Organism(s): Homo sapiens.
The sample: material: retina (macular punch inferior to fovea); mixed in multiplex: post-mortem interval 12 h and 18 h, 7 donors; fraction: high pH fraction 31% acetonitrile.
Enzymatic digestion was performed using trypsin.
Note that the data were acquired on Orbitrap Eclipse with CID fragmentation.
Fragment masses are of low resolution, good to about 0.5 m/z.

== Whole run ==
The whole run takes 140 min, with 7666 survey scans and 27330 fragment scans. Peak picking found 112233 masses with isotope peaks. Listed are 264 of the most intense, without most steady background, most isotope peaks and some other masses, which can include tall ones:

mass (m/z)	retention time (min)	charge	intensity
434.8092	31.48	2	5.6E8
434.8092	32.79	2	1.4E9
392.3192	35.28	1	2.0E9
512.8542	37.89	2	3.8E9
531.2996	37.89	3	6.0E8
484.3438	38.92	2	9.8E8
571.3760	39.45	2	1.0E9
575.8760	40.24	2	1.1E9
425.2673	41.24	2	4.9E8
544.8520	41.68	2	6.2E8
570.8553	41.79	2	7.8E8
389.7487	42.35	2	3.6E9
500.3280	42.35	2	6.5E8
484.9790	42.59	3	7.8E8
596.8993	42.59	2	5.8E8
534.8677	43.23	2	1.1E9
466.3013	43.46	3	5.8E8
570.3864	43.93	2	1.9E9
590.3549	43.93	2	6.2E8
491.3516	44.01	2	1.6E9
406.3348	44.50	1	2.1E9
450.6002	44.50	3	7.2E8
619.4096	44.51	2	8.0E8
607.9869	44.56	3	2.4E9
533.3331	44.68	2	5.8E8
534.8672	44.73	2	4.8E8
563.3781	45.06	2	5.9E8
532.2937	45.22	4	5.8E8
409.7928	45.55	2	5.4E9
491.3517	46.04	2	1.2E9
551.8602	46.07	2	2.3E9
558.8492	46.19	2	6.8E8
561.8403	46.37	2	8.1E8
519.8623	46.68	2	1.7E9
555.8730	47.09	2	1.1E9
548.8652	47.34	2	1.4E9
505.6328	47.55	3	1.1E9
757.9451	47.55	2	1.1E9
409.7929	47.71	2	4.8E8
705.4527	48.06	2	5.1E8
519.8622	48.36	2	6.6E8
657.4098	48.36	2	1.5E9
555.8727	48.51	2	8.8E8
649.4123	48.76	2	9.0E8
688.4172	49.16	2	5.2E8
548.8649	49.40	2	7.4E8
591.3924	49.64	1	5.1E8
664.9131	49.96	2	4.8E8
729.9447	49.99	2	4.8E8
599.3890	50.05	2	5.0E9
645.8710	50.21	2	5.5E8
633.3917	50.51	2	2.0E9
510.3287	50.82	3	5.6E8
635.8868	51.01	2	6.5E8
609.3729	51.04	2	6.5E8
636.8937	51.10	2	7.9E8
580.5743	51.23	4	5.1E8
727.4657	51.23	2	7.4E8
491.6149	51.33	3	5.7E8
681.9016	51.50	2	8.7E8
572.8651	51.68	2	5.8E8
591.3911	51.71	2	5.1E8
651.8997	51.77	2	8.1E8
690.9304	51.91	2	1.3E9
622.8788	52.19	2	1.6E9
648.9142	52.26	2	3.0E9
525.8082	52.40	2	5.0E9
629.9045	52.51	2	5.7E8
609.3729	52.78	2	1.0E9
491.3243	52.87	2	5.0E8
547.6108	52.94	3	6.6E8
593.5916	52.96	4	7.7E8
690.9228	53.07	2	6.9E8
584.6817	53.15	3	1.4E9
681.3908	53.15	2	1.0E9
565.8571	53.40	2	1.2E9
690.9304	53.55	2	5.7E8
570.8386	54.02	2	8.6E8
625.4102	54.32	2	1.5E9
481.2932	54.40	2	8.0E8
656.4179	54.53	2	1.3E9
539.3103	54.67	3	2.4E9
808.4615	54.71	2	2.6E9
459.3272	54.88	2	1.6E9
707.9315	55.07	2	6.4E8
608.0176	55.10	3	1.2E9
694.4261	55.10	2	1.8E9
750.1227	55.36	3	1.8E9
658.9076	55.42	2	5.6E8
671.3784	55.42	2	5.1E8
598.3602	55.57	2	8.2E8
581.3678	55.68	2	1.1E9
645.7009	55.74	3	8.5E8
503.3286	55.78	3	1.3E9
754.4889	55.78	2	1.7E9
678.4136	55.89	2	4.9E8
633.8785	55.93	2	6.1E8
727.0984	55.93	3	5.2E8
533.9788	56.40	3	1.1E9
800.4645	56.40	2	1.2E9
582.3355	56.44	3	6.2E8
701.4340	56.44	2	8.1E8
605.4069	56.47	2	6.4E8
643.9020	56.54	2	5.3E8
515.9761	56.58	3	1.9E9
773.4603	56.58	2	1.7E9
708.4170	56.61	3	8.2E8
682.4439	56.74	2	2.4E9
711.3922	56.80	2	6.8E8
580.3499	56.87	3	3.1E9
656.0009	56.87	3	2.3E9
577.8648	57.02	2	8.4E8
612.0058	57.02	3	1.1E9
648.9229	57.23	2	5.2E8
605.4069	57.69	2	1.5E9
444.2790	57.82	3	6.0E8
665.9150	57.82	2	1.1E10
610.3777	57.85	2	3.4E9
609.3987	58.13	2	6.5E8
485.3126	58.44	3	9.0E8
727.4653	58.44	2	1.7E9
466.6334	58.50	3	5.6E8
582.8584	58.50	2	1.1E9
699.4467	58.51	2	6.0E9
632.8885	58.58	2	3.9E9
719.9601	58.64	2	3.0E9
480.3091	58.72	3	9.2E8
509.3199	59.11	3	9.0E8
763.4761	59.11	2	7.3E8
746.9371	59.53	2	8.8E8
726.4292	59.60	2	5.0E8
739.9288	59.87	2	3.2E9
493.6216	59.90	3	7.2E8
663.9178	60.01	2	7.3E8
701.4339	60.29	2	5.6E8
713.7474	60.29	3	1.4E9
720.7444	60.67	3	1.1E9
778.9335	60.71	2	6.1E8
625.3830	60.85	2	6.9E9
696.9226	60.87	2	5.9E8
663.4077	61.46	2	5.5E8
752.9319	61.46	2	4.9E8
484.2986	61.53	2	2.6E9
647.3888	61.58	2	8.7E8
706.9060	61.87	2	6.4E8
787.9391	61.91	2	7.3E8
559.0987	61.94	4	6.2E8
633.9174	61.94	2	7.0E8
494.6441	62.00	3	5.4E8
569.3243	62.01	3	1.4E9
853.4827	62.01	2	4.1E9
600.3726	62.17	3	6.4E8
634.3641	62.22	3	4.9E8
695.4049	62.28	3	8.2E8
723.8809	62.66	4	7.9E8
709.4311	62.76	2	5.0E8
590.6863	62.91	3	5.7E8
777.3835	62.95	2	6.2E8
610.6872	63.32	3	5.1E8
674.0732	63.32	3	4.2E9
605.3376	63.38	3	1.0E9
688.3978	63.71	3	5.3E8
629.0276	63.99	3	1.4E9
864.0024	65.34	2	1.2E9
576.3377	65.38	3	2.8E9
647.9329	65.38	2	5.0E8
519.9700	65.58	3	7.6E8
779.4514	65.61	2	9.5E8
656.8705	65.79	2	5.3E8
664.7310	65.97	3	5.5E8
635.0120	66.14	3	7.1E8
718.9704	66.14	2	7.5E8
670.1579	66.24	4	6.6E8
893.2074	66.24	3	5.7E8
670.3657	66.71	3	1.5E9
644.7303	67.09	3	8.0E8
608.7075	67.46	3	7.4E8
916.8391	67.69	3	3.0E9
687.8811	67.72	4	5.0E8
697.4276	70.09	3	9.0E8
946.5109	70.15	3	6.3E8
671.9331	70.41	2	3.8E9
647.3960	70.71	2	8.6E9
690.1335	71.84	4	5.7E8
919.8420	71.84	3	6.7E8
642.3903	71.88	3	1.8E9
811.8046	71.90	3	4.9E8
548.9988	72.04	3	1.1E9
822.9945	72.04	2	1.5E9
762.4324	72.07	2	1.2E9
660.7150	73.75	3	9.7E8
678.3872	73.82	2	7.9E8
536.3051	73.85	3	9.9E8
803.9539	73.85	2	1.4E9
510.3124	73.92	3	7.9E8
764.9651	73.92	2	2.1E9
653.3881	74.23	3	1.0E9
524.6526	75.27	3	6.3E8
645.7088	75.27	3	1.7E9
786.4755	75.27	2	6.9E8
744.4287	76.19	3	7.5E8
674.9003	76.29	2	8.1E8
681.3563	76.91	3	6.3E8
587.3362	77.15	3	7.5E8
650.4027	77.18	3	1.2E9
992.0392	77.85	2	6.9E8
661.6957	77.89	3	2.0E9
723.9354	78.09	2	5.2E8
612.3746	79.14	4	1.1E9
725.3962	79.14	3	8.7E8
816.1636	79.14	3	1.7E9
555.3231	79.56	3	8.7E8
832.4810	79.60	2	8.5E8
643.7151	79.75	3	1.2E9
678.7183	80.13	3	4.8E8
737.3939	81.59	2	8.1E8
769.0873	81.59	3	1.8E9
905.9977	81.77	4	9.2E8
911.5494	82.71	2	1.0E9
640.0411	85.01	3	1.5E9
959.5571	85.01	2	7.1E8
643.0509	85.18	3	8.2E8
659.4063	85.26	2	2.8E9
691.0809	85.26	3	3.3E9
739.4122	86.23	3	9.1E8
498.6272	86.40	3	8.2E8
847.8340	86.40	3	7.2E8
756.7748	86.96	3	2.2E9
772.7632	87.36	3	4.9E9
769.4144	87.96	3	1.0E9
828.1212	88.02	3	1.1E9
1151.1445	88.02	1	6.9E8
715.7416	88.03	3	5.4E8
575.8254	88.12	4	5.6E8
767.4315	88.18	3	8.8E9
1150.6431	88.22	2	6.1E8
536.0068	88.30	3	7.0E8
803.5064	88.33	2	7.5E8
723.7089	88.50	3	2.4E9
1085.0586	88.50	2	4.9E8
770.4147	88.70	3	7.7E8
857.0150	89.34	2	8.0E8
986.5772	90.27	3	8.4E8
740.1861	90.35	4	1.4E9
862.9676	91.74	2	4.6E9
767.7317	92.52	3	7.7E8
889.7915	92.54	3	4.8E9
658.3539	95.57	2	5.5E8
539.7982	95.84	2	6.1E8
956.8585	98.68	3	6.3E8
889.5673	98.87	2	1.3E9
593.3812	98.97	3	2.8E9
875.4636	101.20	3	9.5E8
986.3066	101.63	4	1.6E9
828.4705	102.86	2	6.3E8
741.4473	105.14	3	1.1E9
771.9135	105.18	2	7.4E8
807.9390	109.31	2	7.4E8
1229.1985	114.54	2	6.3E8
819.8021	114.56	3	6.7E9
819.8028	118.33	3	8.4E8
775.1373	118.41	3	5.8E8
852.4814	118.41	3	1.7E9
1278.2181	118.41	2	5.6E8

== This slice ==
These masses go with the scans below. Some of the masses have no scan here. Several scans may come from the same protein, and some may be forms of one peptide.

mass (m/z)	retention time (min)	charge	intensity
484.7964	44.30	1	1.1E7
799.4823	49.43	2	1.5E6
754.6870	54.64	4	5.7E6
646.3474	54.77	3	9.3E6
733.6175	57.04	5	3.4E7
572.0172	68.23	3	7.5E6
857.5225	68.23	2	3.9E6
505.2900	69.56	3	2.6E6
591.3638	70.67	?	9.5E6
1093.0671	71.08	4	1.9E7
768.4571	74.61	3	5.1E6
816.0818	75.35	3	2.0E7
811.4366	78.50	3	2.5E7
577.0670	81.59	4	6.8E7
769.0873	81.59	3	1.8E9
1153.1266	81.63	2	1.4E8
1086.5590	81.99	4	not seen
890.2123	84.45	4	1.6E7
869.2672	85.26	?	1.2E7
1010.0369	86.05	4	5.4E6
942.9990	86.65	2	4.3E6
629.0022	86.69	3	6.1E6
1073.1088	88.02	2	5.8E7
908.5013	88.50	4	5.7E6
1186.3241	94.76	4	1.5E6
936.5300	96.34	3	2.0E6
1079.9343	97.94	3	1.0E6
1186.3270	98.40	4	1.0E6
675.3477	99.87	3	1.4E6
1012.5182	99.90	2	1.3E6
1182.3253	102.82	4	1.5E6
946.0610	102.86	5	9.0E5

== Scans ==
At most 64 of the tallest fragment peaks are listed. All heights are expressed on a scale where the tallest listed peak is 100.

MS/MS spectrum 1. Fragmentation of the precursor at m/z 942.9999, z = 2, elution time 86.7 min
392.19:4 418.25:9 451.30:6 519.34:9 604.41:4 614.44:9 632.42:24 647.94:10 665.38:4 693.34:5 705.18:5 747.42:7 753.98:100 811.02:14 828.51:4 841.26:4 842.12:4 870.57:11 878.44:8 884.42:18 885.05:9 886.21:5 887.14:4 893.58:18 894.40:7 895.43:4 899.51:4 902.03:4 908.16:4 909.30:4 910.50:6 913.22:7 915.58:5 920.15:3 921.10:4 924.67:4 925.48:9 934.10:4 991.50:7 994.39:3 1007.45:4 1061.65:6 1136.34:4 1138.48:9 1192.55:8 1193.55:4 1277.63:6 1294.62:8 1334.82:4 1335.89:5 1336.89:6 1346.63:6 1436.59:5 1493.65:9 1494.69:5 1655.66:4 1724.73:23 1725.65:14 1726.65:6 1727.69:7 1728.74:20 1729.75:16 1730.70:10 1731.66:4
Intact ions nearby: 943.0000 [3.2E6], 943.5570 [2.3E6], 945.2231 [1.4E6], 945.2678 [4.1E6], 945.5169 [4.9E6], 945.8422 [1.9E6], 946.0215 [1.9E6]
Best candidate: [TMTpro]-SGPFGQIFRPDNFV [0.99]
Source protein: Tubulin beta-4B chain (TUBB4B, P68371) (or a close relative)
Peak identities: 1007.45: y8, 1192.55: y10, 1436.59: y12, 1493.65: y13, 392.19: b1, 693.34: b4, 878.44: b6, 991.50: b7, 1138.48: b8, 1294.62: b9, 647.94: b9++, 753.98: b11++, 811.02: b12++, 884.42: b13++, 1277.63: b9-NH3, 665.38: a4, 934.10: p-H2O++, 1193.55: y10 isotope, 1494.69: y13 isotope

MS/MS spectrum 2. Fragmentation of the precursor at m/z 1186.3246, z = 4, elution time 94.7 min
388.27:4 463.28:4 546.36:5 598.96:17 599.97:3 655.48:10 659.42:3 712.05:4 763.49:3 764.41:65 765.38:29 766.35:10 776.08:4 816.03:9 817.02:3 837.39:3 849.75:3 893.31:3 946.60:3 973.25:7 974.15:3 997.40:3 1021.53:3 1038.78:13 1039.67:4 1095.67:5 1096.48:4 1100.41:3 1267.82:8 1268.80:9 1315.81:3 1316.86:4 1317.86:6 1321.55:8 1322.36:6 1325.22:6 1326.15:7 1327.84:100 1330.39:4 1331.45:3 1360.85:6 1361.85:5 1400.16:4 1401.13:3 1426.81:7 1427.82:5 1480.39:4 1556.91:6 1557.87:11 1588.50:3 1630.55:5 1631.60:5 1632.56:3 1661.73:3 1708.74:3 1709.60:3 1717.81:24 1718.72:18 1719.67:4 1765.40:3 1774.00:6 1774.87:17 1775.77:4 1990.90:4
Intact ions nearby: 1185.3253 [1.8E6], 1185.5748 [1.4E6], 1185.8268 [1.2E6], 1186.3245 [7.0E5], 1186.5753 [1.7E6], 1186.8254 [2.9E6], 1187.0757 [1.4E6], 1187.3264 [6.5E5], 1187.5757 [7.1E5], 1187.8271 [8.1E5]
Best candidate: [TMTpro]-SAPNYC[Carbamidomethyl]GEFDNAGGM[Oxidation]MSVDETLMC[Carbamidomethyl]SFQILK[TMTpro]PSEK[TMTpro] [0.65] or [TMTpro]-SAPNYC[Carbamidomethyl]GEFDNAGGMM[Oxidation]SVDETLMC[Carbamidomethyl]SFQILK[TMTpro]PSEK[TMTpro] [0.25] or [TMTpro]-SAPNYC[Carbamidomethyl]GEFDNAGGMMSVDETLM[Oxidation]C[Carbamidomethyl]SFQILK[TMTpro]PSEK[TMTpro] [0.05]
Source protein: Serine/threonine-protein phosphatase PP1-beta catalytic subunit (PPP1CB, P62140)
Peak identities (best match): 764.41: y4, 598.96: y5++, 655.48: y6++, 712.05: y7++, 776.08: y8++, 849.75: y9++, 973.25: y11++, 1038.78: y12++, 1267.82: y16++, 1360.85: y18++, 1556.91: y22++, 463.28: b2, 837.39: b5, 997.40: b6, 1630.55: b12, 816.03: b12++, 1774.00: b29++, 1268.80: b21-H2O++, 1325.22: b22-H2O++, 765.38: y4 isotope, 1631.60: b12 isotope

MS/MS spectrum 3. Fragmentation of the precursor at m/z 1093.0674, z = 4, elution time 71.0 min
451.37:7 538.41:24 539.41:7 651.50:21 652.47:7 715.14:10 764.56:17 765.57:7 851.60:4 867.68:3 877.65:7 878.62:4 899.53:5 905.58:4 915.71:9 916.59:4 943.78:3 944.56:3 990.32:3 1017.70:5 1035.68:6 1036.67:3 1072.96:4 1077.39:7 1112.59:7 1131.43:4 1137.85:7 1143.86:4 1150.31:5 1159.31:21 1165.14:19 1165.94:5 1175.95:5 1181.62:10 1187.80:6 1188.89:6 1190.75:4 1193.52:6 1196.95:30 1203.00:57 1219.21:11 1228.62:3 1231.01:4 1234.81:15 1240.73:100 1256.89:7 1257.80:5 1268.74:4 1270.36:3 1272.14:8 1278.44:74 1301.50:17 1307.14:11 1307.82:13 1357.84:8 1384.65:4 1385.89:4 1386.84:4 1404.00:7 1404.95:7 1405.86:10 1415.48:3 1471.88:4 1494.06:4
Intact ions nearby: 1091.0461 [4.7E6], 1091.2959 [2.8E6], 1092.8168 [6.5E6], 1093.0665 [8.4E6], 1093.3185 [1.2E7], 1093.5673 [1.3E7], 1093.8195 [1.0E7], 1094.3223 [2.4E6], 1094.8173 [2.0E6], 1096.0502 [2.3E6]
Best candidate: [TMTpro]-K[TMTpro]EAESC[Carbamidomethyl]DC[Carbamidomethyl]LQGFQLTHSLGGGTGSGM[Oxidation]GTLLISK[TMTpro] at M+1 [0.85] or other [0.15]
Source protein: Tubulin beta-4B chain (TUBB4B, P68371) (or a close relative)
Peak identities: 451.37: y1, 538.41: y2, 651.50: y3, 764.56: y4, 877.65: y5, 1035.68: y7, 1270.36: y23++, 715.14: b7++, 851.60: b9++, 915.71: b10++, 1385.89: b19++, 539.41: y2 isotope, 652.47: y3 isotope, 765.57: y4 isotope, 878.62: y5 isotope, 1036.67: y7 isotope

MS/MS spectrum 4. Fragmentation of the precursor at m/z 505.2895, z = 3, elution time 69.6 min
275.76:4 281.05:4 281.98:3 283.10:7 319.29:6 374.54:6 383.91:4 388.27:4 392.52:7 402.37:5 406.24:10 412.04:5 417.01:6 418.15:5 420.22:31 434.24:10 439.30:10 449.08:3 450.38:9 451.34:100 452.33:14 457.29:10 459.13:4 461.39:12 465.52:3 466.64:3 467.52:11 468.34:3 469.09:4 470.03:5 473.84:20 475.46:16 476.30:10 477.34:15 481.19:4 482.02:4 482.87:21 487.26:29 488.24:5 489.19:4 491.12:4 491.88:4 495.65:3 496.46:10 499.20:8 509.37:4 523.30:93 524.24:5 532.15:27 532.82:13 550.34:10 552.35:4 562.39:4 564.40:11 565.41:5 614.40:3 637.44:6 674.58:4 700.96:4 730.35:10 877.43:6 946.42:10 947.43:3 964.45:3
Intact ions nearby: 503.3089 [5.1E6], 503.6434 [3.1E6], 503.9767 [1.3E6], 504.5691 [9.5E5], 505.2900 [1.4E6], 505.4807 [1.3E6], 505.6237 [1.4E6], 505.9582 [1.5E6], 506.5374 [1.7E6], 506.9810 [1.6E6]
Best candidate: [TMTpro]-DFYFSVK[TMTpro] [0.99]
Source protein: H/ACA ribonucleoprotein complex subunit 1 (GAR1, Q9NY12)
Peak identities: 451.34: y1, 550.34: y2, 637.44: y3, 420.22: b1, 730.35: b3, 877.43: b4, 439.30: b4++, 964.45: b5, 482.87: b5++, 532.15: b6++, 434.24: y1-NH3, 946.42: b5-H2O, 473.84: b5-H2O++, 523.30: b6-H2O++, 452.33: y1 isotope

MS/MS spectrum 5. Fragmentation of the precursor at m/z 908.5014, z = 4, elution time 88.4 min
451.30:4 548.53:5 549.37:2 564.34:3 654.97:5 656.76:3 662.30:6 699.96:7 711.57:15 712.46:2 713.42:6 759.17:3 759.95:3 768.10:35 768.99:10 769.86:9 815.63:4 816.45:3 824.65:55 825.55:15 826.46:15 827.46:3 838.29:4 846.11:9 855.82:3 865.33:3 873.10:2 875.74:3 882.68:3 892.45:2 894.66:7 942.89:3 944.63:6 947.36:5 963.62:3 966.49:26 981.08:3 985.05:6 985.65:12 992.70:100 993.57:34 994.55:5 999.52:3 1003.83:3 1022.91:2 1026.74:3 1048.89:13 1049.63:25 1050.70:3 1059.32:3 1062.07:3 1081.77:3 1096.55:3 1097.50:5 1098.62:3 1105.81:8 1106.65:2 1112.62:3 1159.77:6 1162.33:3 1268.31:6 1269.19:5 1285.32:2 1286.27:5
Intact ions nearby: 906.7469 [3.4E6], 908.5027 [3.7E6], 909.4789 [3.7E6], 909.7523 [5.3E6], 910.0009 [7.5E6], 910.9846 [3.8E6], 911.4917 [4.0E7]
Best candidate: [TMTpro]-HIADLAGNPDLILPVPAFNVIN[Deamidated]GGSHAGNK[TMTpro] [0.45] or [TMTpro]-HIADLAGNPDLILPVPAFNVINGGSHAGN[Deamidated]K[TMTpro] [0.15] or [TMTpro]-HIADLAGNPDLILPVPAFN[Deamidated]VINGGSHAGNK[TMTpro] [0.10] or other [0.30]
Source protein: Beta-enolase (ENO3, P13929), if the peptide is right
Peak identities (best match): 451.30: y1, 894.66: y15++, 992.70: y17++, 1048.89: y18++, 1105.81: y19++, 1162.33: y20++, 1268.31: y22++, 711.57: b11++, 768.10: b12++, 824.65: b13++, 826.46: a5, 846.11: y14++ or y22+++

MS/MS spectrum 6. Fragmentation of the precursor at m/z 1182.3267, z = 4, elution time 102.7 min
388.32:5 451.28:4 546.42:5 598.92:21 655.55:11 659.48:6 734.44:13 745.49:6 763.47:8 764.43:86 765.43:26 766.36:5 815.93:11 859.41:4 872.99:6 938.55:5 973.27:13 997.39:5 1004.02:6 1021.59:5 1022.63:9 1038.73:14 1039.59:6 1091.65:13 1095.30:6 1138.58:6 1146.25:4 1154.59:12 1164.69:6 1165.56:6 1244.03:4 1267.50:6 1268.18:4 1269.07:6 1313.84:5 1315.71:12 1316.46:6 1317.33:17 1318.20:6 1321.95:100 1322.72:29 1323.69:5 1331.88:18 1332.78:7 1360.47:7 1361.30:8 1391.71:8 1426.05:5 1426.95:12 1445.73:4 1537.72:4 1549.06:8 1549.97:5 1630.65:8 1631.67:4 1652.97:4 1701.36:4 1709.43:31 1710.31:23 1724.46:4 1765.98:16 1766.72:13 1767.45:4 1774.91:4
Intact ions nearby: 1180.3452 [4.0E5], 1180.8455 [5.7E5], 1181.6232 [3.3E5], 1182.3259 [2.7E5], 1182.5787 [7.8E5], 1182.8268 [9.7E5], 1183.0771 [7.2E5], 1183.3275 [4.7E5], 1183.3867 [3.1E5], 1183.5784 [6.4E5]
Best candidate: [TMTpro]-SAPNYC[Carbamidomethyl]GEFDNAGGMMSVDETLMC[Carbamidomethyl]SFQILK[TMTpro]PSEK[TMTpro] [0.90]
Source protein: Serine/threonine-protein phosphatase PP1-beta catalytic subunit (PPP1CB, P62140)
Peak identities: 451.28: y1, 764.43: y4, 598.92: y5++, 655.55: y6++, 973.27: y11++, 1095.30: y13++, 1549.06: y22++, 997.39: b6, 1445.73: b10, 1630.65: b12, 815.93: b12++, 1154.59: b19++, 1391.71: b23++, 1652.97: b27++, 1709.43: b28++, 1765.98: b29++, 1321.95: b30+++, 1165.56: b8-H2O, 1038.73: y12++ or b17-H2O++, 1317.33: y17++ or b22-H2O++, 765.43: y4 isotope, 1631.67: b12 isotope

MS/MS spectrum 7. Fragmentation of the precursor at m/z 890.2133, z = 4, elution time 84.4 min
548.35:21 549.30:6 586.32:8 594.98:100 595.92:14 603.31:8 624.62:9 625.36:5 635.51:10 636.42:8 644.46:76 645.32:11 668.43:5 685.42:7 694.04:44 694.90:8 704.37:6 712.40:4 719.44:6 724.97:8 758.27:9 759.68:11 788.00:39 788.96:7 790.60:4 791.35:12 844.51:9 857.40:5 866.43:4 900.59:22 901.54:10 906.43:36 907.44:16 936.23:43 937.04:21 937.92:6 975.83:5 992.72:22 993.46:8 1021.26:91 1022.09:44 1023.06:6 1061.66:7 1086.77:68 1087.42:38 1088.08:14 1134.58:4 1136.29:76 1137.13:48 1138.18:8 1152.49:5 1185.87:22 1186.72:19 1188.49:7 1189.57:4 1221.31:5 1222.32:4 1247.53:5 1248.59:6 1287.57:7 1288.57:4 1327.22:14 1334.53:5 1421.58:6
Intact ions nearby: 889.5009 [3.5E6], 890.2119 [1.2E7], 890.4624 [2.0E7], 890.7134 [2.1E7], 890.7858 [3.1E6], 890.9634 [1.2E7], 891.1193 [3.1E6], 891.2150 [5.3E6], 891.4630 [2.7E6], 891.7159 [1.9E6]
Best candidate: [TMTpro]-GIQTSDPNAVVMGLAPEHFHYQILNQAFR [0.99]
Source protein: Haloacid dehalogenase-like hydrolase domain-containing protein 2 (HDHD2, Q9H0R4)
Peak identities: 635.51: y5, 1152.49: y9, 900.59: y14++, 936.23: y15++, 624.62: y15+++, 992.72: y16++, 1021.26: y17++, 1086.77: y18++, 1136.29: y19++, 1185.87: y20++, 1221.31: y21++, 603.31: b3, 704.37: b4, 791.35: b5, 906.43: b6, 1188.49: b9, 1287.57: b10, 644.46: b10++, 694.04: b11++, 759.68: b12++, 993.46: b17++, 1061.66: b18++, 1134.58: y9-H2O, 586.32: b3-NH3, 844.51: b14++ or y7-NH3, 907.44: b6 isotope, 1189.57: b9 isotope, 1288.57: b10 isotope

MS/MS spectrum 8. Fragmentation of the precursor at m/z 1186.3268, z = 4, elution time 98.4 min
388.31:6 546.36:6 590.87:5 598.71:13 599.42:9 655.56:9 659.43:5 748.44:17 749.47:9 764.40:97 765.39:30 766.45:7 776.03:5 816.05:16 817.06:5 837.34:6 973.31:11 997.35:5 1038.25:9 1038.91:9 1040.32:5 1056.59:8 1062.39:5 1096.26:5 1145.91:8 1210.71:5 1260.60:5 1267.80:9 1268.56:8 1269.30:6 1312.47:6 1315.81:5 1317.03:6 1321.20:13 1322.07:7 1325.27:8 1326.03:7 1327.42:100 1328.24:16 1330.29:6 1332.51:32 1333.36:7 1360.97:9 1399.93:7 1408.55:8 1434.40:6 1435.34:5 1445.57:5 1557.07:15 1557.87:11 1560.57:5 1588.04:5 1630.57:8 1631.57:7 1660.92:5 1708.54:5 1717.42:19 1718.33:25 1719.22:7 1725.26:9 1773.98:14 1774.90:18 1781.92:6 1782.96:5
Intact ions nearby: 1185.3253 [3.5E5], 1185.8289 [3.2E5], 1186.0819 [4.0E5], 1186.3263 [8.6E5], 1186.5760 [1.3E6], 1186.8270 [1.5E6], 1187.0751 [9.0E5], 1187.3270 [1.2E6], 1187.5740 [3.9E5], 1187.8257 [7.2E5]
Best candidate: [TMTpro]-SAPNYC[Carbamidomethyl]GEFDNAGGMM[Oxidation]SVDETLMC[Carbamidomethyl]SFQILK[TMTpro]PSEK[TMTpro] [0.40] or [TMTpro]-SAPNYC[Carbamidomethyl]GEFDNAGGMMSVDETLM[Oxidation]C[Carbamidomethyl]SFQILK[TMTpro]PSEK[TMTpro] [0.30] or [TMTpro]-SAPNYC[Carbamidomethyl]GEFDNAGGM[Oxidation]MSVDETLMC[Carbamidomethyl]SFQILK[TMTpro]PSEK[TMTpro] [0.20]
Source protein: Serine/threonine-protein phosphatase PP1-beta catalytic subunit (PPP1CB, P62140)
Peak identities (best match): 764.40: y4, 655.56: y6++, 776.03: y8++, 973.31: y11++, 1038.91: y12++, 1145.91: y14++, 1267.80: y16++, 1360.97: y18++, 1434.40: y19++, 1557.07: y22++, 1038.25: y22+++, 837.34: b5, 997.35: b6, 1445.57: b10, 1630.57: b12, 816.05: b12++, 1399.93: b23++, 1660.92: b27++, 1717.42: b28++, 1773.98: b29++, 1325.27: b22-H2O++, 765.39: y4 isotope, 1631.57: b12 isotope

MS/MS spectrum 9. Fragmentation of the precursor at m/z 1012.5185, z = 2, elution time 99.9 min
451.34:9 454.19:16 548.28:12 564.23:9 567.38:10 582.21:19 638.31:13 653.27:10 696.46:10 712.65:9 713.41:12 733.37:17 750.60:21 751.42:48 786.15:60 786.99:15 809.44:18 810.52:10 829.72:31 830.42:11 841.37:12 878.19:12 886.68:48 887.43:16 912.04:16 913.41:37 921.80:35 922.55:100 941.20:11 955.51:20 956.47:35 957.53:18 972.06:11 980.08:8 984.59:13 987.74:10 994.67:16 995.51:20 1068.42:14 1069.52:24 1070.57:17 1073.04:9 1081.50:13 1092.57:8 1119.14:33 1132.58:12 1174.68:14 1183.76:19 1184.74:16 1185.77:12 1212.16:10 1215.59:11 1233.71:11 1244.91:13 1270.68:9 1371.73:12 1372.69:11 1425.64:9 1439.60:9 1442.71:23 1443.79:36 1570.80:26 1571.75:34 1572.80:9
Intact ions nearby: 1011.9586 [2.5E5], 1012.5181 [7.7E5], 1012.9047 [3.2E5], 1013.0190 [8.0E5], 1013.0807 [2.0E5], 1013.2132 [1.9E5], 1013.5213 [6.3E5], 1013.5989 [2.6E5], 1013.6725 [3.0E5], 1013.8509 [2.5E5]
Best candidate: [TMTpro]-YVELFLNSTAGASGGAY [0.99]
Source protein: Heterogeneous nuclear ribonucleoprotein H (HNRNPH1, P31943) (or a close relative)
Peak identities: 454.19: y5, 582.21: y7, 653.27: y8, 841.37: y10, 955.51: y11, 1068.42: y12, 1215.59: y13, 567.38: b2, 696.46: b3, 809.44: b4, 956.47: b5, 1069.52: b6, 1183.76: b7, 1270.68: b8, 1371.73: b9, 1442.71: b10, 1570.80: b12, 564.23: y7-H2O, 1439.60: y15-H2O, 1425.64: b10-NH3, 810.52: b4 isotope, 957.53: b5 isotope, 1070.57: b6 isotope, 1184.74: b7 isotope, 1372.69: b9 isotope

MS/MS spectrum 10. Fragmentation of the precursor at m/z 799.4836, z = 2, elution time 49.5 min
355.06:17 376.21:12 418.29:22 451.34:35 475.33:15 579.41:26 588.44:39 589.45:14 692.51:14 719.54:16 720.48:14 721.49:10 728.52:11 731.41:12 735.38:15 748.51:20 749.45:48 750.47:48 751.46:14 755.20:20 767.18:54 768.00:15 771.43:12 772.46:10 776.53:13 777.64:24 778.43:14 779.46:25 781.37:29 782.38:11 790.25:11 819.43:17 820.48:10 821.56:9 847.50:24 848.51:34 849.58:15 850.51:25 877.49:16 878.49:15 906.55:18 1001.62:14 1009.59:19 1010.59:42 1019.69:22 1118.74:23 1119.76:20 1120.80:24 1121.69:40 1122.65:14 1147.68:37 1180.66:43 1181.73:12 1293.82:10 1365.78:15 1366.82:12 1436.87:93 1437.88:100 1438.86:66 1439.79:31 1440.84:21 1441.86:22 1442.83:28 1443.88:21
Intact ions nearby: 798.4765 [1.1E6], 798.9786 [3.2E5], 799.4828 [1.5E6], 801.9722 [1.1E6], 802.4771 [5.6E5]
Best candidate: [TMTpro]-LC[Carbamidomethyl]ISQIQK[TMTpro] [0.45] or [TMTpro]-LC[Carbamidomethyl]LSQLQK[TMTpro] [0.45]
Source protein: BTB/POZ domain-containing protein 16 (BTBD16, Q32M84) (or a close relative)
Peak identities (best match): 451.34: y1, 579.41: y2, 692.51: y3, 1180.66: y7, 418.29: b1, 906.55: b5, 1019.69: b6, 1147.68: b7, 1001.62: b6-H2O, 1181.73: y7 isotope

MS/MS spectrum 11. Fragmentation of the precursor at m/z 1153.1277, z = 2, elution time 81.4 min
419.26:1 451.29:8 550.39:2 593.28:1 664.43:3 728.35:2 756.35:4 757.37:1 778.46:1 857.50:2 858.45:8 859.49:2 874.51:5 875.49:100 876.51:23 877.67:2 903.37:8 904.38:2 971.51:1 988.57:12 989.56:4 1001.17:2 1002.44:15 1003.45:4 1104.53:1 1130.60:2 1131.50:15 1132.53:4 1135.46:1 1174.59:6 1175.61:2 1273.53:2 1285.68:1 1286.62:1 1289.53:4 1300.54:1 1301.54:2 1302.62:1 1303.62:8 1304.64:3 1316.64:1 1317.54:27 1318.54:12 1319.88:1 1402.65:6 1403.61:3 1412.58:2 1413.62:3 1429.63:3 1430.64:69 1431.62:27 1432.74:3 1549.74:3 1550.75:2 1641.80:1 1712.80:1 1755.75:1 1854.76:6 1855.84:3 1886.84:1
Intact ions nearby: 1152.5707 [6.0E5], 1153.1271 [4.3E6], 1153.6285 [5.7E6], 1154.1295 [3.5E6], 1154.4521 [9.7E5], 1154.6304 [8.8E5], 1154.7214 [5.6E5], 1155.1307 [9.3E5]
Best candidate: [TMTpro]-NSSYFVEWIPNNVK[TMTpro] [0.99]
Source protein: Tubulin beta-4B chain (TUBB4B, P68371) (or a close relative)
Peak identities: 451.29: y1, 664.43: y3, 875.49: y5, 988.57: y6, 1174.59: y7, 1303.62: y8, 1549.74: y10, 593.28: b3, 756.35: b4, 903.37: b5, 1002.44: b6, 1131.50: b7, 1317.54: b8, 1430.64: b9, 1755.75: b12, 1854.76: b13, 858.45: y5-NH3, 1285.68: y8-H2O, 1300.54: b8-NH3, 1413.62: b9-NH3, 1289.53: a8, 757.37: b4 isotope, 859.49: y5-NH3 isotope, 876.51: y5 isotope, 904.38: b5 isotope, 989.56: y6 isotope, 1003.45: b6 isotope, 1132.53: b7 isotope, 1175.61: y7 isotope, 1304.64: y8 isotope, 1318.54: b8 isotope, 1431.62: b9 isotope, 1550.75: y10 isotope, 1855.84: b13 isotope

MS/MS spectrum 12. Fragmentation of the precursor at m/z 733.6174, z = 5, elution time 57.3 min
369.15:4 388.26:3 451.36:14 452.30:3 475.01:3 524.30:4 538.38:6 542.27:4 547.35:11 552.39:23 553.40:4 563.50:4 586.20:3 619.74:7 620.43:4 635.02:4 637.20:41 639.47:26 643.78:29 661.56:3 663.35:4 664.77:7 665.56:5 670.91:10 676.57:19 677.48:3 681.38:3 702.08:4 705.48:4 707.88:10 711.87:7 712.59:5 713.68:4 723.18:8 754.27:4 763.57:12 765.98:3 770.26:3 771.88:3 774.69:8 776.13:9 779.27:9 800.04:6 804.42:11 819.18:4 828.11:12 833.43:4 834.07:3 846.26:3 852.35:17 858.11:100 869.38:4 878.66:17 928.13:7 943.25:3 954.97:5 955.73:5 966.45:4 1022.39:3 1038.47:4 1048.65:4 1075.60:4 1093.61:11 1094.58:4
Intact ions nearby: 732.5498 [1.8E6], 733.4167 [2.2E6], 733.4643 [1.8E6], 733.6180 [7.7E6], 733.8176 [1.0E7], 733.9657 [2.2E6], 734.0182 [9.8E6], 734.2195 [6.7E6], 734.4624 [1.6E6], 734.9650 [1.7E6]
Best candidate: [TMTpro]-K[TMTpro]PYQLIAQDNETEK[TMTpro]PIDSETK[TMTpro] [0.99]
Source protein: Excitatory amino acid transporter 1 (SLC1A3, P43003)
Peak identities: 451.36: y1, 552.39: y2, 681.38: y3, 1093.61: y7, 547.35: y7++, 763.57: y8++, 828.11: y9++, 878.66: y10++, 943.25: y11++, 676.57: b6++, 776.13: b8++, 858.11: b14+++, 1075.60: y7-H2O, 452.30: y1 isotope, 553.40: y2 isotope, 1094.58: y7 isotope

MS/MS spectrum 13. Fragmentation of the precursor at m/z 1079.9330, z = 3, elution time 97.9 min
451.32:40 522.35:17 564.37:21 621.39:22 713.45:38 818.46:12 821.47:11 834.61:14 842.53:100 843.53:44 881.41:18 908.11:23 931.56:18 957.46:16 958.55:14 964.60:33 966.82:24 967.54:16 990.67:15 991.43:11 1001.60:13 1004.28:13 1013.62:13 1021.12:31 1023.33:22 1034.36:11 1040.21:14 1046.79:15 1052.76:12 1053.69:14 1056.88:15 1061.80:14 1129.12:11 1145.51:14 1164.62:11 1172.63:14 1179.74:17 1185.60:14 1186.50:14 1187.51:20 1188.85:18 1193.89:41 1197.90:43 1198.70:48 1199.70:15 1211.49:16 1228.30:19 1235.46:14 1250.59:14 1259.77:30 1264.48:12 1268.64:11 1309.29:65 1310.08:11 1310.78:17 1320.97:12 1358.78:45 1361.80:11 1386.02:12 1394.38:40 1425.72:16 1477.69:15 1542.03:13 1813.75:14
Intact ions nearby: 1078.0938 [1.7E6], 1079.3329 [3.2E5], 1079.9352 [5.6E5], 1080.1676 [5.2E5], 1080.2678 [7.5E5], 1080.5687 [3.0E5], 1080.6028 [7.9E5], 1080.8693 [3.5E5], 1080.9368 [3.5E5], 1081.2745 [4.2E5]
Best candidate: [TMTpro]-EK[TMTpro]FPEADPYEIIESFNVVAK[TMTpro] [0.99]
Source protein: Polyribonucleotide nucleotidyltransferase 1, mitochondrial (PNPT1, Q8TCS8)
Peak identities: 451.32: y1, 522.35: y2, 621.39: y3, 834.61: y5, 1197.90: y8, 1013.62: b3, 1425.72: b7, 713.45: b7++, 908.11: b10++, 1021.12: b12++, 1129.12: b14++, 1259.77: b16++, 1309.29: b17++, 1358.78: b18++, 1394.38: b19++, 1179.74: y8-H2O, 1193.89: b15-H2O++, 964.60: y14++ or b11++, 1310.78: y9 or b6

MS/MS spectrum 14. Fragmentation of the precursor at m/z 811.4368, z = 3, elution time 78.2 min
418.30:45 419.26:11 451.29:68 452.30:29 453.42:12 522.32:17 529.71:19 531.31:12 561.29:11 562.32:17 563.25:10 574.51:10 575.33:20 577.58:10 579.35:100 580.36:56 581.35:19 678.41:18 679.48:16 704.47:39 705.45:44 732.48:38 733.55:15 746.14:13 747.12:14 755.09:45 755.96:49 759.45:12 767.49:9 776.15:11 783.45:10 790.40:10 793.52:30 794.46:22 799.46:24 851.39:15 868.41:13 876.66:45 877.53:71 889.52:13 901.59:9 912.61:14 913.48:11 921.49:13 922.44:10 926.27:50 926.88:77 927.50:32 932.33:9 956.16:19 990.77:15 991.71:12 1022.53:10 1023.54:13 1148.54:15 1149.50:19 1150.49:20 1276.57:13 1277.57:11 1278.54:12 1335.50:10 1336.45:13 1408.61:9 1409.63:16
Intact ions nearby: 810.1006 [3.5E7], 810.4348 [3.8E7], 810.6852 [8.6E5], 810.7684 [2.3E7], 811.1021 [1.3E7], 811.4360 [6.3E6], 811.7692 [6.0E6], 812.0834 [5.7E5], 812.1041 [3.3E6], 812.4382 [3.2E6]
Best candidate: none found

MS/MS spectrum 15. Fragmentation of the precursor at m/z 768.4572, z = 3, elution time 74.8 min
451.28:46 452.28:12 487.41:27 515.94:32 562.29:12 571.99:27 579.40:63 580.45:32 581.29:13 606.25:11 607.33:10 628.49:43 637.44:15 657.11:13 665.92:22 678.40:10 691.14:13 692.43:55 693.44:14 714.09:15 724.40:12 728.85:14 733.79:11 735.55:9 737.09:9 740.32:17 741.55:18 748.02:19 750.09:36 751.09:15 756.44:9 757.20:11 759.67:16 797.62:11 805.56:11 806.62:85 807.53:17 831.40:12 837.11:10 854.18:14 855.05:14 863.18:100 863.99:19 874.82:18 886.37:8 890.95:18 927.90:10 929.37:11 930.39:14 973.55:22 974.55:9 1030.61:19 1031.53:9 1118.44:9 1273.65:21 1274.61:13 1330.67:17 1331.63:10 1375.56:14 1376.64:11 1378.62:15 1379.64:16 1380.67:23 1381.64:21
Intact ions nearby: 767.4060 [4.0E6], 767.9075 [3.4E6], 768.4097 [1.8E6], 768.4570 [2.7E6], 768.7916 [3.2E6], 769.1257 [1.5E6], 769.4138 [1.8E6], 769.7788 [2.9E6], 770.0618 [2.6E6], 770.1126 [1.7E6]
Best candidate: [TMTpro]-AVENINNTLGPALLQK[TMTpro] [0.99]
Source protein: Beta-enolase (ENO3, P13929)
Peak identities: 451.28: y1, 579.40: y2, 692.43: y3, 805.56: y4, 973.55: y6, 487.41: y6++, 1030.61: y7, 515.94: y7++, 737.09: y11++, 831.40: b5, 1273.65: b9, 637.44: b9++, 1330.67: b10, 665.92: b10++, 750.09: b12++, 806.62: b13++, 863.18: b14++, 562.29: y2-NH3, 628.49: b9-H2O++, 452.28: y1 isotope, 580.45: y2 isotope, 693.44: y3 isotope, 974.55: y6 isotope, 1031.53: y7 isotope, 1274.61: b9 isotope, 1331.63: b10 isotope

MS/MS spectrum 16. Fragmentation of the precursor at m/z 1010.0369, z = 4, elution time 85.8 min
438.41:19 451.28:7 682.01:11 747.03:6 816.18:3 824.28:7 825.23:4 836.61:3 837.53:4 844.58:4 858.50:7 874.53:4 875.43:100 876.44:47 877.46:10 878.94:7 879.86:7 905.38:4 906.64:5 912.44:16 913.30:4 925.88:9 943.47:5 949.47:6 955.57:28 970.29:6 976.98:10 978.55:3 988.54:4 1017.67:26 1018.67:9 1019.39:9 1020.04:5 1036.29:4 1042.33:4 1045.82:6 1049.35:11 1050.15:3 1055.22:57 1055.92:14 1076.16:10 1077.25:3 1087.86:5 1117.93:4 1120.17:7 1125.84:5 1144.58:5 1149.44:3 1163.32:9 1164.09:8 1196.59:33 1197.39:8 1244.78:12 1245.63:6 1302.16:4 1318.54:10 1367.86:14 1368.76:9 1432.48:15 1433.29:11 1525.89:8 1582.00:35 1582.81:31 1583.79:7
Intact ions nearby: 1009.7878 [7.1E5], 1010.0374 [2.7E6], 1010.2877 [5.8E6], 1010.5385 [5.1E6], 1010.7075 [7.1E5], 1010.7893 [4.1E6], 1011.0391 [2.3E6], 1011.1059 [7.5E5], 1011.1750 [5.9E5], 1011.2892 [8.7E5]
Against scan 11, this peptide measures about 1731.88 Da heavier. Recurring here: that scan's y1, y5 and y6.
Best candidate: [TMTpro]-EVDEQMLNVQNK[TMTpro]NSSYFVEWIPNNVK[TMTpro] [0.99]
Source protein: Tubulin beta-4B chain (TUBB4B, P68371) (or a close relative)
Peak identities: 451.28: y1, 875.43: y5, 438.41: y5++, 988.54: y6, 925.88: y18+++, 905.38: b5, 1149.44: b7, 682.01: b9++, 1076.16: b13++, 1163.32: b15++, 1244.78: b16++, 1318.54: b17++, 1367.86: b18++, 1432.48: b19++, 1582.00: b21++, 858.50: y5-NH3, 1019.39: b6-NH3 or b12++, 876.44: y5 isotope

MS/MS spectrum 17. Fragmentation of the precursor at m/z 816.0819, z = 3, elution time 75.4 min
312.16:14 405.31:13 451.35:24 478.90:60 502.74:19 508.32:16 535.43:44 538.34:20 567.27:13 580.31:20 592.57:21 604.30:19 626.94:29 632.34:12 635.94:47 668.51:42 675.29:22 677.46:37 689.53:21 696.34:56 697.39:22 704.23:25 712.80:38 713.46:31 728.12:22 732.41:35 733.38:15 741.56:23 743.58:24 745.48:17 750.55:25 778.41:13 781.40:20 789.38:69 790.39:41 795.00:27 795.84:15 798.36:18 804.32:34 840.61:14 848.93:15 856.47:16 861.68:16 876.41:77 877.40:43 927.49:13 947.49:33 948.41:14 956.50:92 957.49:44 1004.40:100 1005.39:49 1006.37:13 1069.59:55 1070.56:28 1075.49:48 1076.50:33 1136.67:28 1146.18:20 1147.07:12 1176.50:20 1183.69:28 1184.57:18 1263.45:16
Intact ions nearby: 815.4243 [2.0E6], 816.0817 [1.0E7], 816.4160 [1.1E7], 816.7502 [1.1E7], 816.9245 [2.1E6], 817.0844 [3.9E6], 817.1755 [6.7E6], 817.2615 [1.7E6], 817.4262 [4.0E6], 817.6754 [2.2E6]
Against scan 9, this peptide measures about 422.20 Da heavier. The peaks in common include that scan's b2, b3, b5, b6 and b7. Moved by the same mass: that scan's y5 to 876.41 (y8 here), y7 to 1004.40 (y10 here), y8 to 1075.49 (y11 here), y10 to 1263.45 (y13 here).
Best candidate: [TMTpro]-YVELFLNSTAGASGGAYEHR [0.99]
Source protein: Heterogeneous nuclear ribonucleoprotein H (HNRNPH1, P31943)
Peak identities: 312.16: y2, 604.30: y4, 675.29: y5, 732.41: y6, 789.38: y7, 876.41: y8, 947.49: y9, 1004.40: y10, 502.74: y10++, 1075.49: y11, 538.34: y11++, 1176.50: y12, 1263.45: y13, 632.34: y13++, 689.53: y14++, 567.27: b2, 696.34: b3, 956.50: b5, 1069.59: b6, 1183.69: b7, 750.55: b11++, 1136.67: b19++, 741.56: b11-H2O++, 848.93: b14-H2O++, 668.51: a3, 697.39: b3 isotope, 733.38: y6 isotope, 790.39: y7 isotope, 877.40: y8 isotope, 948.41: y9 isotope, 957.49: b5 isotope, 1005.39: y10 isotope, 1070.56: b6 isotope, 1076.50: y11 isotope, 1184.57: b7 isotope

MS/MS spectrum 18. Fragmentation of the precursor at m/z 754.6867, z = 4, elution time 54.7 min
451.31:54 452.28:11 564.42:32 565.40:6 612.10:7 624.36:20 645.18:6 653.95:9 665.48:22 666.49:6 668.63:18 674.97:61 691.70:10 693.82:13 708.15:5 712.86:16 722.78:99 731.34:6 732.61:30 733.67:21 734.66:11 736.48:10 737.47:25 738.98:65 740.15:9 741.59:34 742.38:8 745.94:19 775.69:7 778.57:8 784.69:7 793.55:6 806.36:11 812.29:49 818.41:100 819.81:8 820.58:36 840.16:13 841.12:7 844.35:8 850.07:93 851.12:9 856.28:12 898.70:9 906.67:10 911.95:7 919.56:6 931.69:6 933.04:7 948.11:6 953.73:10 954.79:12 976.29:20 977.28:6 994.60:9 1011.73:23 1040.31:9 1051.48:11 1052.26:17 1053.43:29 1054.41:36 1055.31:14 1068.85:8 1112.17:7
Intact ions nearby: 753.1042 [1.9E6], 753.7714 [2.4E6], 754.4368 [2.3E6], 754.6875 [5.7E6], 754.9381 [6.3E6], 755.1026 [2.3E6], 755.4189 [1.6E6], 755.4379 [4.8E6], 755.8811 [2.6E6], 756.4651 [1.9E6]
Best candidate: [TMTpro]-K[TMTpro]TAAELLQSQGSQAGGSQTLK[TMTpro] [0.99]
Source protein: Septin-6 (SEPTIN6, Q14141)
Peak identities: 451.31: y1, 564.42: y2, 665.48: y3, 793.55: y4, 994.60: y7, 1054.41: y18++, 737.47: b1, 612.10: b6++, 668.63: b7++, 732.61: b8++, 840.16: b10++, 911.95: b12++, 976.29: b13++, 1011.73: b14++, 1040.31: b15++, 1068.85: b16++, 1112.17: b17++, 919.56: y6-H2O, 820.58: b2-H2O, 452.28: y1 isotope, 565.40: y2 isotope, 666.49: y3 isotope

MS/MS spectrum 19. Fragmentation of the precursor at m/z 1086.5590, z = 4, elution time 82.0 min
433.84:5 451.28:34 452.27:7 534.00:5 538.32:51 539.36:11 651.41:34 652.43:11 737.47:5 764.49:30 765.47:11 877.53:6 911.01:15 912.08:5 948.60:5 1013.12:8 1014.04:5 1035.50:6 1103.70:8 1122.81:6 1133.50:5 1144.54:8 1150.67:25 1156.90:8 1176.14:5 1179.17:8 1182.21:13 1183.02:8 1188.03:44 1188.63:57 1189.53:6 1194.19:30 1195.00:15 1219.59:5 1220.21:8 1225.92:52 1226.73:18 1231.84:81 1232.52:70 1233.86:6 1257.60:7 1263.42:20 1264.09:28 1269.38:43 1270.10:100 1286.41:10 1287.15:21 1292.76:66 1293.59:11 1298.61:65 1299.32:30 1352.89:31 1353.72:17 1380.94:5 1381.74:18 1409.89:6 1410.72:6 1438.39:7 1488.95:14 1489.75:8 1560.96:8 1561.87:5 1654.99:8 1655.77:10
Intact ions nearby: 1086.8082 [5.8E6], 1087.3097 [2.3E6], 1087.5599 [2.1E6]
Best candidate: [TMTpro]-K[TMTpro]EAESC[Trioxidation]DC[Carbamidomethyl]LQGFQLTHSLGGGTGSGMGTLLISK[TMTpro] [0.40] or [TMTpro]-K[TMTpro]EAESC[Trioxidation]DC[Carbamidomethyl]LQGFQLTHSLGGGTGSGMGTLLLSK[TMTpro] [0.40] or other [0.20]
Source protein: Tubulin beta-4B chain (TUBB4B, P68371) (or a close relative)
Peak identities (best match): 451.28: y1, 538.32: y2, 651.41: y3, 764.49: y4, 877.53: y5, 1035.50: y7, 1233.86: y22++, 737.47: b1, 433.84: b2++, 534.00: b4++, 911.01: b10++, 1013.12: b12++, 1133.50: b14++, 1352.89: b18++, 1409.89: b20++, 1438.39: b21++, 1488.95: b22++, 1560.96: b24++, 1654.99: b26++, 1103.70: b26+++, 1194.19: b29+++, 1231.84: b30+++, 1269.38: b31+++, 1298.61: b32+++, 1287.15: b17-H2O++, 452.27: y1 isotope, 539.36: y2 isotope, 652.43: y3 isotope, 765.47: y4 isotope

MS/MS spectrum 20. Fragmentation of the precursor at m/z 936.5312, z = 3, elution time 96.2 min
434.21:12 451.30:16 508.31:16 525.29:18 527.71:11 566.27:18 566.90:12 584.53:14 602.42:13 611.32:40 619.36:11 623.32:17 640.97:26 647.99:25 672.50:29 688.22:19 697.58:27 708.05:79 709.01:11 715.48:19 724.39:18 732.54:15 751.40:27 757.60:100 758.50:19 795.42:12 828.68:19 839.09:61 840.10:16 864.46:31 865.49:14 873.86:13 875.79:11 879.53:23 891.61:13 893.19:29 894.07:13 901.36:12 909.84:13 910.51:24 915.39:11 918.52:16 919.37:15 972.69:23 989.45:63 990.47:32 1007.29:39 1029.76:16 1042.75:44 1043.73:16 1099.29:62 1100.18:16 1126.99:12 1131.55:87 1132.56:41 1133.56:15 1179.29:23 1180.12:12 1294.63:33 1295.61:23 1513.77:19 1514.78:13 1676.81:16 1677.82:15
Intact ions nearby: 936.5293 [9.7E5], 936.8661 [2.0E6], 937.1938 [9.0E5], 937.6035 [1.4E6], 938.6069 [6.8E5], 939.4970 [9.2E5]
Best candidate: [TMTpro]-EPPFTLPSGLAVYPAVLQDGK[TMTpro] [0.99]
Source protein: Protein-associating with the carboxyl-terminal domain of ezrin (SCYL3, Q8IZE3)
Peak identities: 451.30: y1, 508.31: y2, 623.32: y3, 751.40: y4, 864.46: y5, 1131.55: y8, 566.27: y8++, 1294.63: y9, 647.99: y9++, 697.58: y10++, 910.51: y15++, 434.21: b1, 989.45: b6, 672.50: b10++, 708.05: b11++, 1513.77: b12, 757.60: b12++, 1676.81: b13, 839.09: b13++, 972.69: b16++, 1179.29: b20++, 865.49: y5 isotope, 990.47: b6 isotope, 1132.56: y8 isotope, 1295.61: y9 isotope, 1514.78: b12 isotope, 1677.82: b13 isotope

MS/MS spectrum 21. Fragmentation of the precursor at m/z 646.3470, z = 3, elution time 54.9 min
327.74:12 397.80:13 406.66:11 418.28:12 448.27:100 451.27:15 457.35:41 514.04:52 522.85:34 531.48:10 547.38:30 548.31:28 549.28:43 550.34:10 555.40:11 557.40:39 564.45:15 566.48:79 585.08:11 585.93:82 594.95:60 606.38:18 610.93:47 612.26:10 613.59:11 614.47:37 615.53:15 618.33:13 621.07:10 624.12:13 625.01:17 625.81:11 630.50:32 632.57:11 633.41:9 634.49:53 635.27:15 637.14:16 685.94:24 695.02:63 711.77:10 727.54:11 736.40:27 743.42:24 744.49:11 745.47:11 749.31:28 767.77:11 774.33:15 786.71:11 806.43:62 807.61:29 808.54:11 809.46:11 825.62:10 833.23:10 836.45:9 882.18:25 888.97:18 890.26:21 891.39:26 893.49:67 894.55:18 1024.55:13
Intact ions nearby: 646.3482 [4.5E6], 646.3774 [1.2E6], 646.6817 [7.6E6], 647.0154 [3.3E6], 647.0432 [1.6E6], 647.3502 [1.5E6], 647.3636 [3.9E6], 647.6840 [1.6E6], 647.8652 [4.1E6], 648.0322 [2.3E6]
Best candidate: [TMTpro]-HLVSATMSGVTTC[Carbamidomethyl]LR [0.99]
Source protein: Tubulin beta-4B chain (TUBB4B, P68371) (or a close relative)
Peak identities: 448.27: y3, 549.28: y4, 749.31: y6, 806.43: y7, 893.49: y8, 1024.55: y9, 555.40: b2, 327.74: b3++, 457.35: b6++, 522.85: b7++, 566.48: b8++, 594.95: b9++, 695.02: b11++, 825.62: b13++, 882.18: b14++, 514.04: b7-H2O++, 557.40: b8-H2O++, 585.93: b9-H2O++, 685.94: b11-H2O++, 550.34: y4 isotope, 807.61: y7 isotope, 894.55: y8 isotope

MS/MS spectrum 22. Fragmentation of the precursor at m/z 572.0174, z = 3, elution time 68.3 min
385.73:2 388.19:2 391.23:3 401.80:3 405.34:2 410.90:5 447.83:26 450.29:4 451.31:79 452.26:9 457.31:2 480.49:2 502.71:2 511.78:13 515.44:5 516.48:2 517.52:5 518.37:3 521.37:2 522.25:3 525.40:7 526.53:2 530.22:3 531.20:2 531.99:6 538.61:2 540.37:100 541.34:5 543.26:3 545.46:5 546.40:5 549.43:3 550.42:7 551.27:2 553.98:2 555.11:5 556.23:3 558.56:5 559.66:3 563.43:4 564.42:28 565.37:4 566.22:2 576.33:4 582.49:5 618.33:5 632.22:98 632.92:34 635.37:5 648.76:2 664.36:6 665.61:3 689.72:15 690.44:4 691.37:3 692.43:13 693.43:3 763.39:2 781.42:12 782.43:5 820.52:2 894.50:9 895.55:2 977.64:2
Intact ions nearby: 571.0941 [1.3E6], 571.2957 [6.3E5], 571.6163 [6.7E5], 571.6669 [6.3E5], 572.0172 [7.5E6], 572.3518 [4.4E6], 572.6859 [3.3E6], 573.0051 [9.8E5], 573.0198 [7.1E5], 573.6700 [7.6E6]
Best candidate: [TMTpro]-AEIYLQGALK[TMTpro] [0.99]
Source protein: Trafficking protein particle complex subunit 10 (TRAPPC10, P48553)
Peak identities: 451.31: y1, 564.42: y2, 635.37: y3, 692.43: y4, 820.52: y5, 618.33: b3, 781.42: b4, 894.50: b5, 447.83: b5++, 511.78: b6++, 540.37: b7++, 632.22: b9++, 763.39: b4-H2O, 452.26: y1 isotope, 565.37: y2 isotope, 693.43: y4 isotope, 782.43: b4 isotope, 895.55: b5 isotope

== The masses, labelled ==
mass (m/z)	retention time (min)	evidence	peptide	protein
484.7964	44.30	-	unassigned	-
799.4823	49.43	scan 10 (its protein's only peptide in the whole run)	[TMTpro]-LC[Carbamidomethyl]ISQIQK[TMTpro] (I or L uncertain)	BTBD16 (or a close relative) (rests on one peptide)
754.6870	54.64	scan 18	[TMTpro]-K[TMTpro]TAAELLQSQGSQAGGSQTLK[TMTpro]	SEPTIN6
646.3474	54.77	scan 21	[TMTpro]-HLVSATMSGVTTC[Carbamidomethyl]LR	TUBB4B (or a close relative)
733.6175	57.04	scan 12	[TMTpro]-K[TMTpro]PYQLIAQDNETEK[TMTpro]PIDSETK[TMTpro]	SLC1A3
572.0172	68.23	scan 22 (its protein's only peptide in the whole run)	[TMTpro]-AEIYLQGALK[TMTpro]	TRAPPC10 (rests on one peptide)
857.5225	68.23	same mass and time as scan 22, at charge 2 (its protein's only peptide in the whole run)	[TMTpro]-AEIYLQGALK[TMTpro]	TRAPPC10 (rests on one peptide)
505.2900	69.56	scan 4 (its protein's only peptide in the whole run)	[TMTpro]-DFYFSVK[TMTpro]	GAR1 (rests on one peptide)
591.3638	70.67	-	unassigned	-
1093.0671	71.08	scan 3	[TMTpro]-K[TMTpro]EAESC[Carbamidomethyl]DC[Carbamidomethyl]LQGFQLTHSLGGGTGSGM[Oxidation]GTLLISK[TMTpro] at M+1	TUBB4B (or a close relative)
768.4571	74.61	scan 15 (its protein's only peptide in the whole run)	[TMTpro]-AVENINNTLGPALLQK[TMTpro]	ENO3 (rests on one peptide)
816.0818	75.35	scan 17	[TMTpro]-YVELFLNSTAGASGGAYEHR	HNRNPH1
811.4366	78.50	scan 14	unassigned	-
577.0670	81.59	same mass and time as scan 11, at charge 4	[TMTpro]-NSSYFVEWIPNNVK[TMTpro]	TUBB4B (or a close relative)
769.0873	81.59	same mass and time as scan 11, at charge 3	[TMTpro]-NSSYFVEWIPNNVK[TMTpro]	TUBB4B (or a close relative)
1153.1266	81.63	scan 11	[TMTpro]-NSSYFVEWIPNNVK[TMTpro]	TUBB4B (or a close relative)
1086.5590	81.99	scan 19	[TMTpro]-K[TMTpro]EAESC[Trioxidation]DC[Carbamidomethyl]LQGFQLTHSLGGGTGSGMGTLLISK[TMTpro] (I or L uncertain)	TUBB4B (or a close relative)
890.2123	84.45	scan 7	[TMTpro]-GIQTSDPNAVVMGLAPEHFHYQILNQAFR	HDHD2
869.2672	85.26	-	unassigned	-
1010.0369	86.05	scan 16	[TMTpro]-EVDEQMLNVQNK[TMTpro]NSSYFVEWIPNNVK[TMTpro]	TUBB4B (or a close relative)
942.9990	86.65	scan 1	[TMTpro]-SGPFGQIFRPDNFV	TUBB4B (or a close relative)
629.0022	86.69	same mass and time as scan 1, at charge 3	[TMTpro]-SGPFGQIFRPDNFV	TUBB4B (or a close relative)
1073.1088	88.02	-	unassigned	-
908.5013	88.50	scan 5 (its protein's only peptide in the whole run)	[TMTpro]-HIADLAGNPDLILPVPAFNVIN[Deamidated]GGSHAGNK[TMTpro] (only a guess)	ENO3, if the peptide is right (rests on one peptide)
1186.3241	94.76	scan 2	[TMTpro]-SAPNYC[Carbamidomethyl]GEFDNAGGM[Oxidation]MSVDETLMC[Carbamidomethyl]SFQILK[TMTpro]PSEK[TMTpro] (site uncertain)	PPP1CB
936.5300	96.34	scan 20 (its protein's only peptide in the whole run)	[TMTpro]-EPPFTLPSGLAVYPAVLQDGK[TMTpro]	SCYL3 (rests on one peptide)
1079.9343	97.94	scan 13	[TMTpro]-EK[TMTpro]FPEADPYEIIESFNVVAK[TMTpro]	PNPT1
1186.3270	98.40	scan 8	[TMTpro]-SAPNYC[Carbamidomethyl]GEFDNAGGMM[Oxidation]SVDETLMC[Carbamidomethyl]SFQILK[TMTpro]PSEK[TMTpro] (site uncertain)	PPP1CB
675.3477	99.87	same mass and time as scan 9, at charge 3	[TMTpro]-YVELFLNSTAGASGGAY	HNRNPH1 (or a close relative)
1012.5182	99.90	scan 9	[TMTpro]-YVELFLNSTAGASGGAY	HNRNPH1 (or a close relative)
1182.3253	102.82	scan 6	[TMTpro]-SAPNYC[Carbamidomethyl]GEFDNAGGMMSVDETLMC[Carbamidomethyl]SFQILK[TMTpro]PSEK[TMTpro]	PPP1CB
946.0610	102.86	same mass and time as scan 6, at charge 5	[TMTpro]-SAPNYC[Carbamidomethyl]GEFDNAGGMMSVDETLMC[Carbamidomethyl]SFQILK[TMTpro]PSEK[TMTpro]	PPP1CB

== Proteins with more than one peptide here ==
- Scans 1, 3, 11, 16, 19 and 21: 5 peptides of Tubulin beta-4B chain (TUBB4B, P68371). These scans cover residues 78-91, 122-154, 227-241 and 325-350 of its 445 residues. Each could also come from a close relative.
- Scans 9 and 17: 2 peptides of Heterogeneous nuclear ribonucleoprotein H (HNRNPH1, P31943). These scans cover residues 356-375 of its 449 residues. 1 of the peptides could also come from a close relative.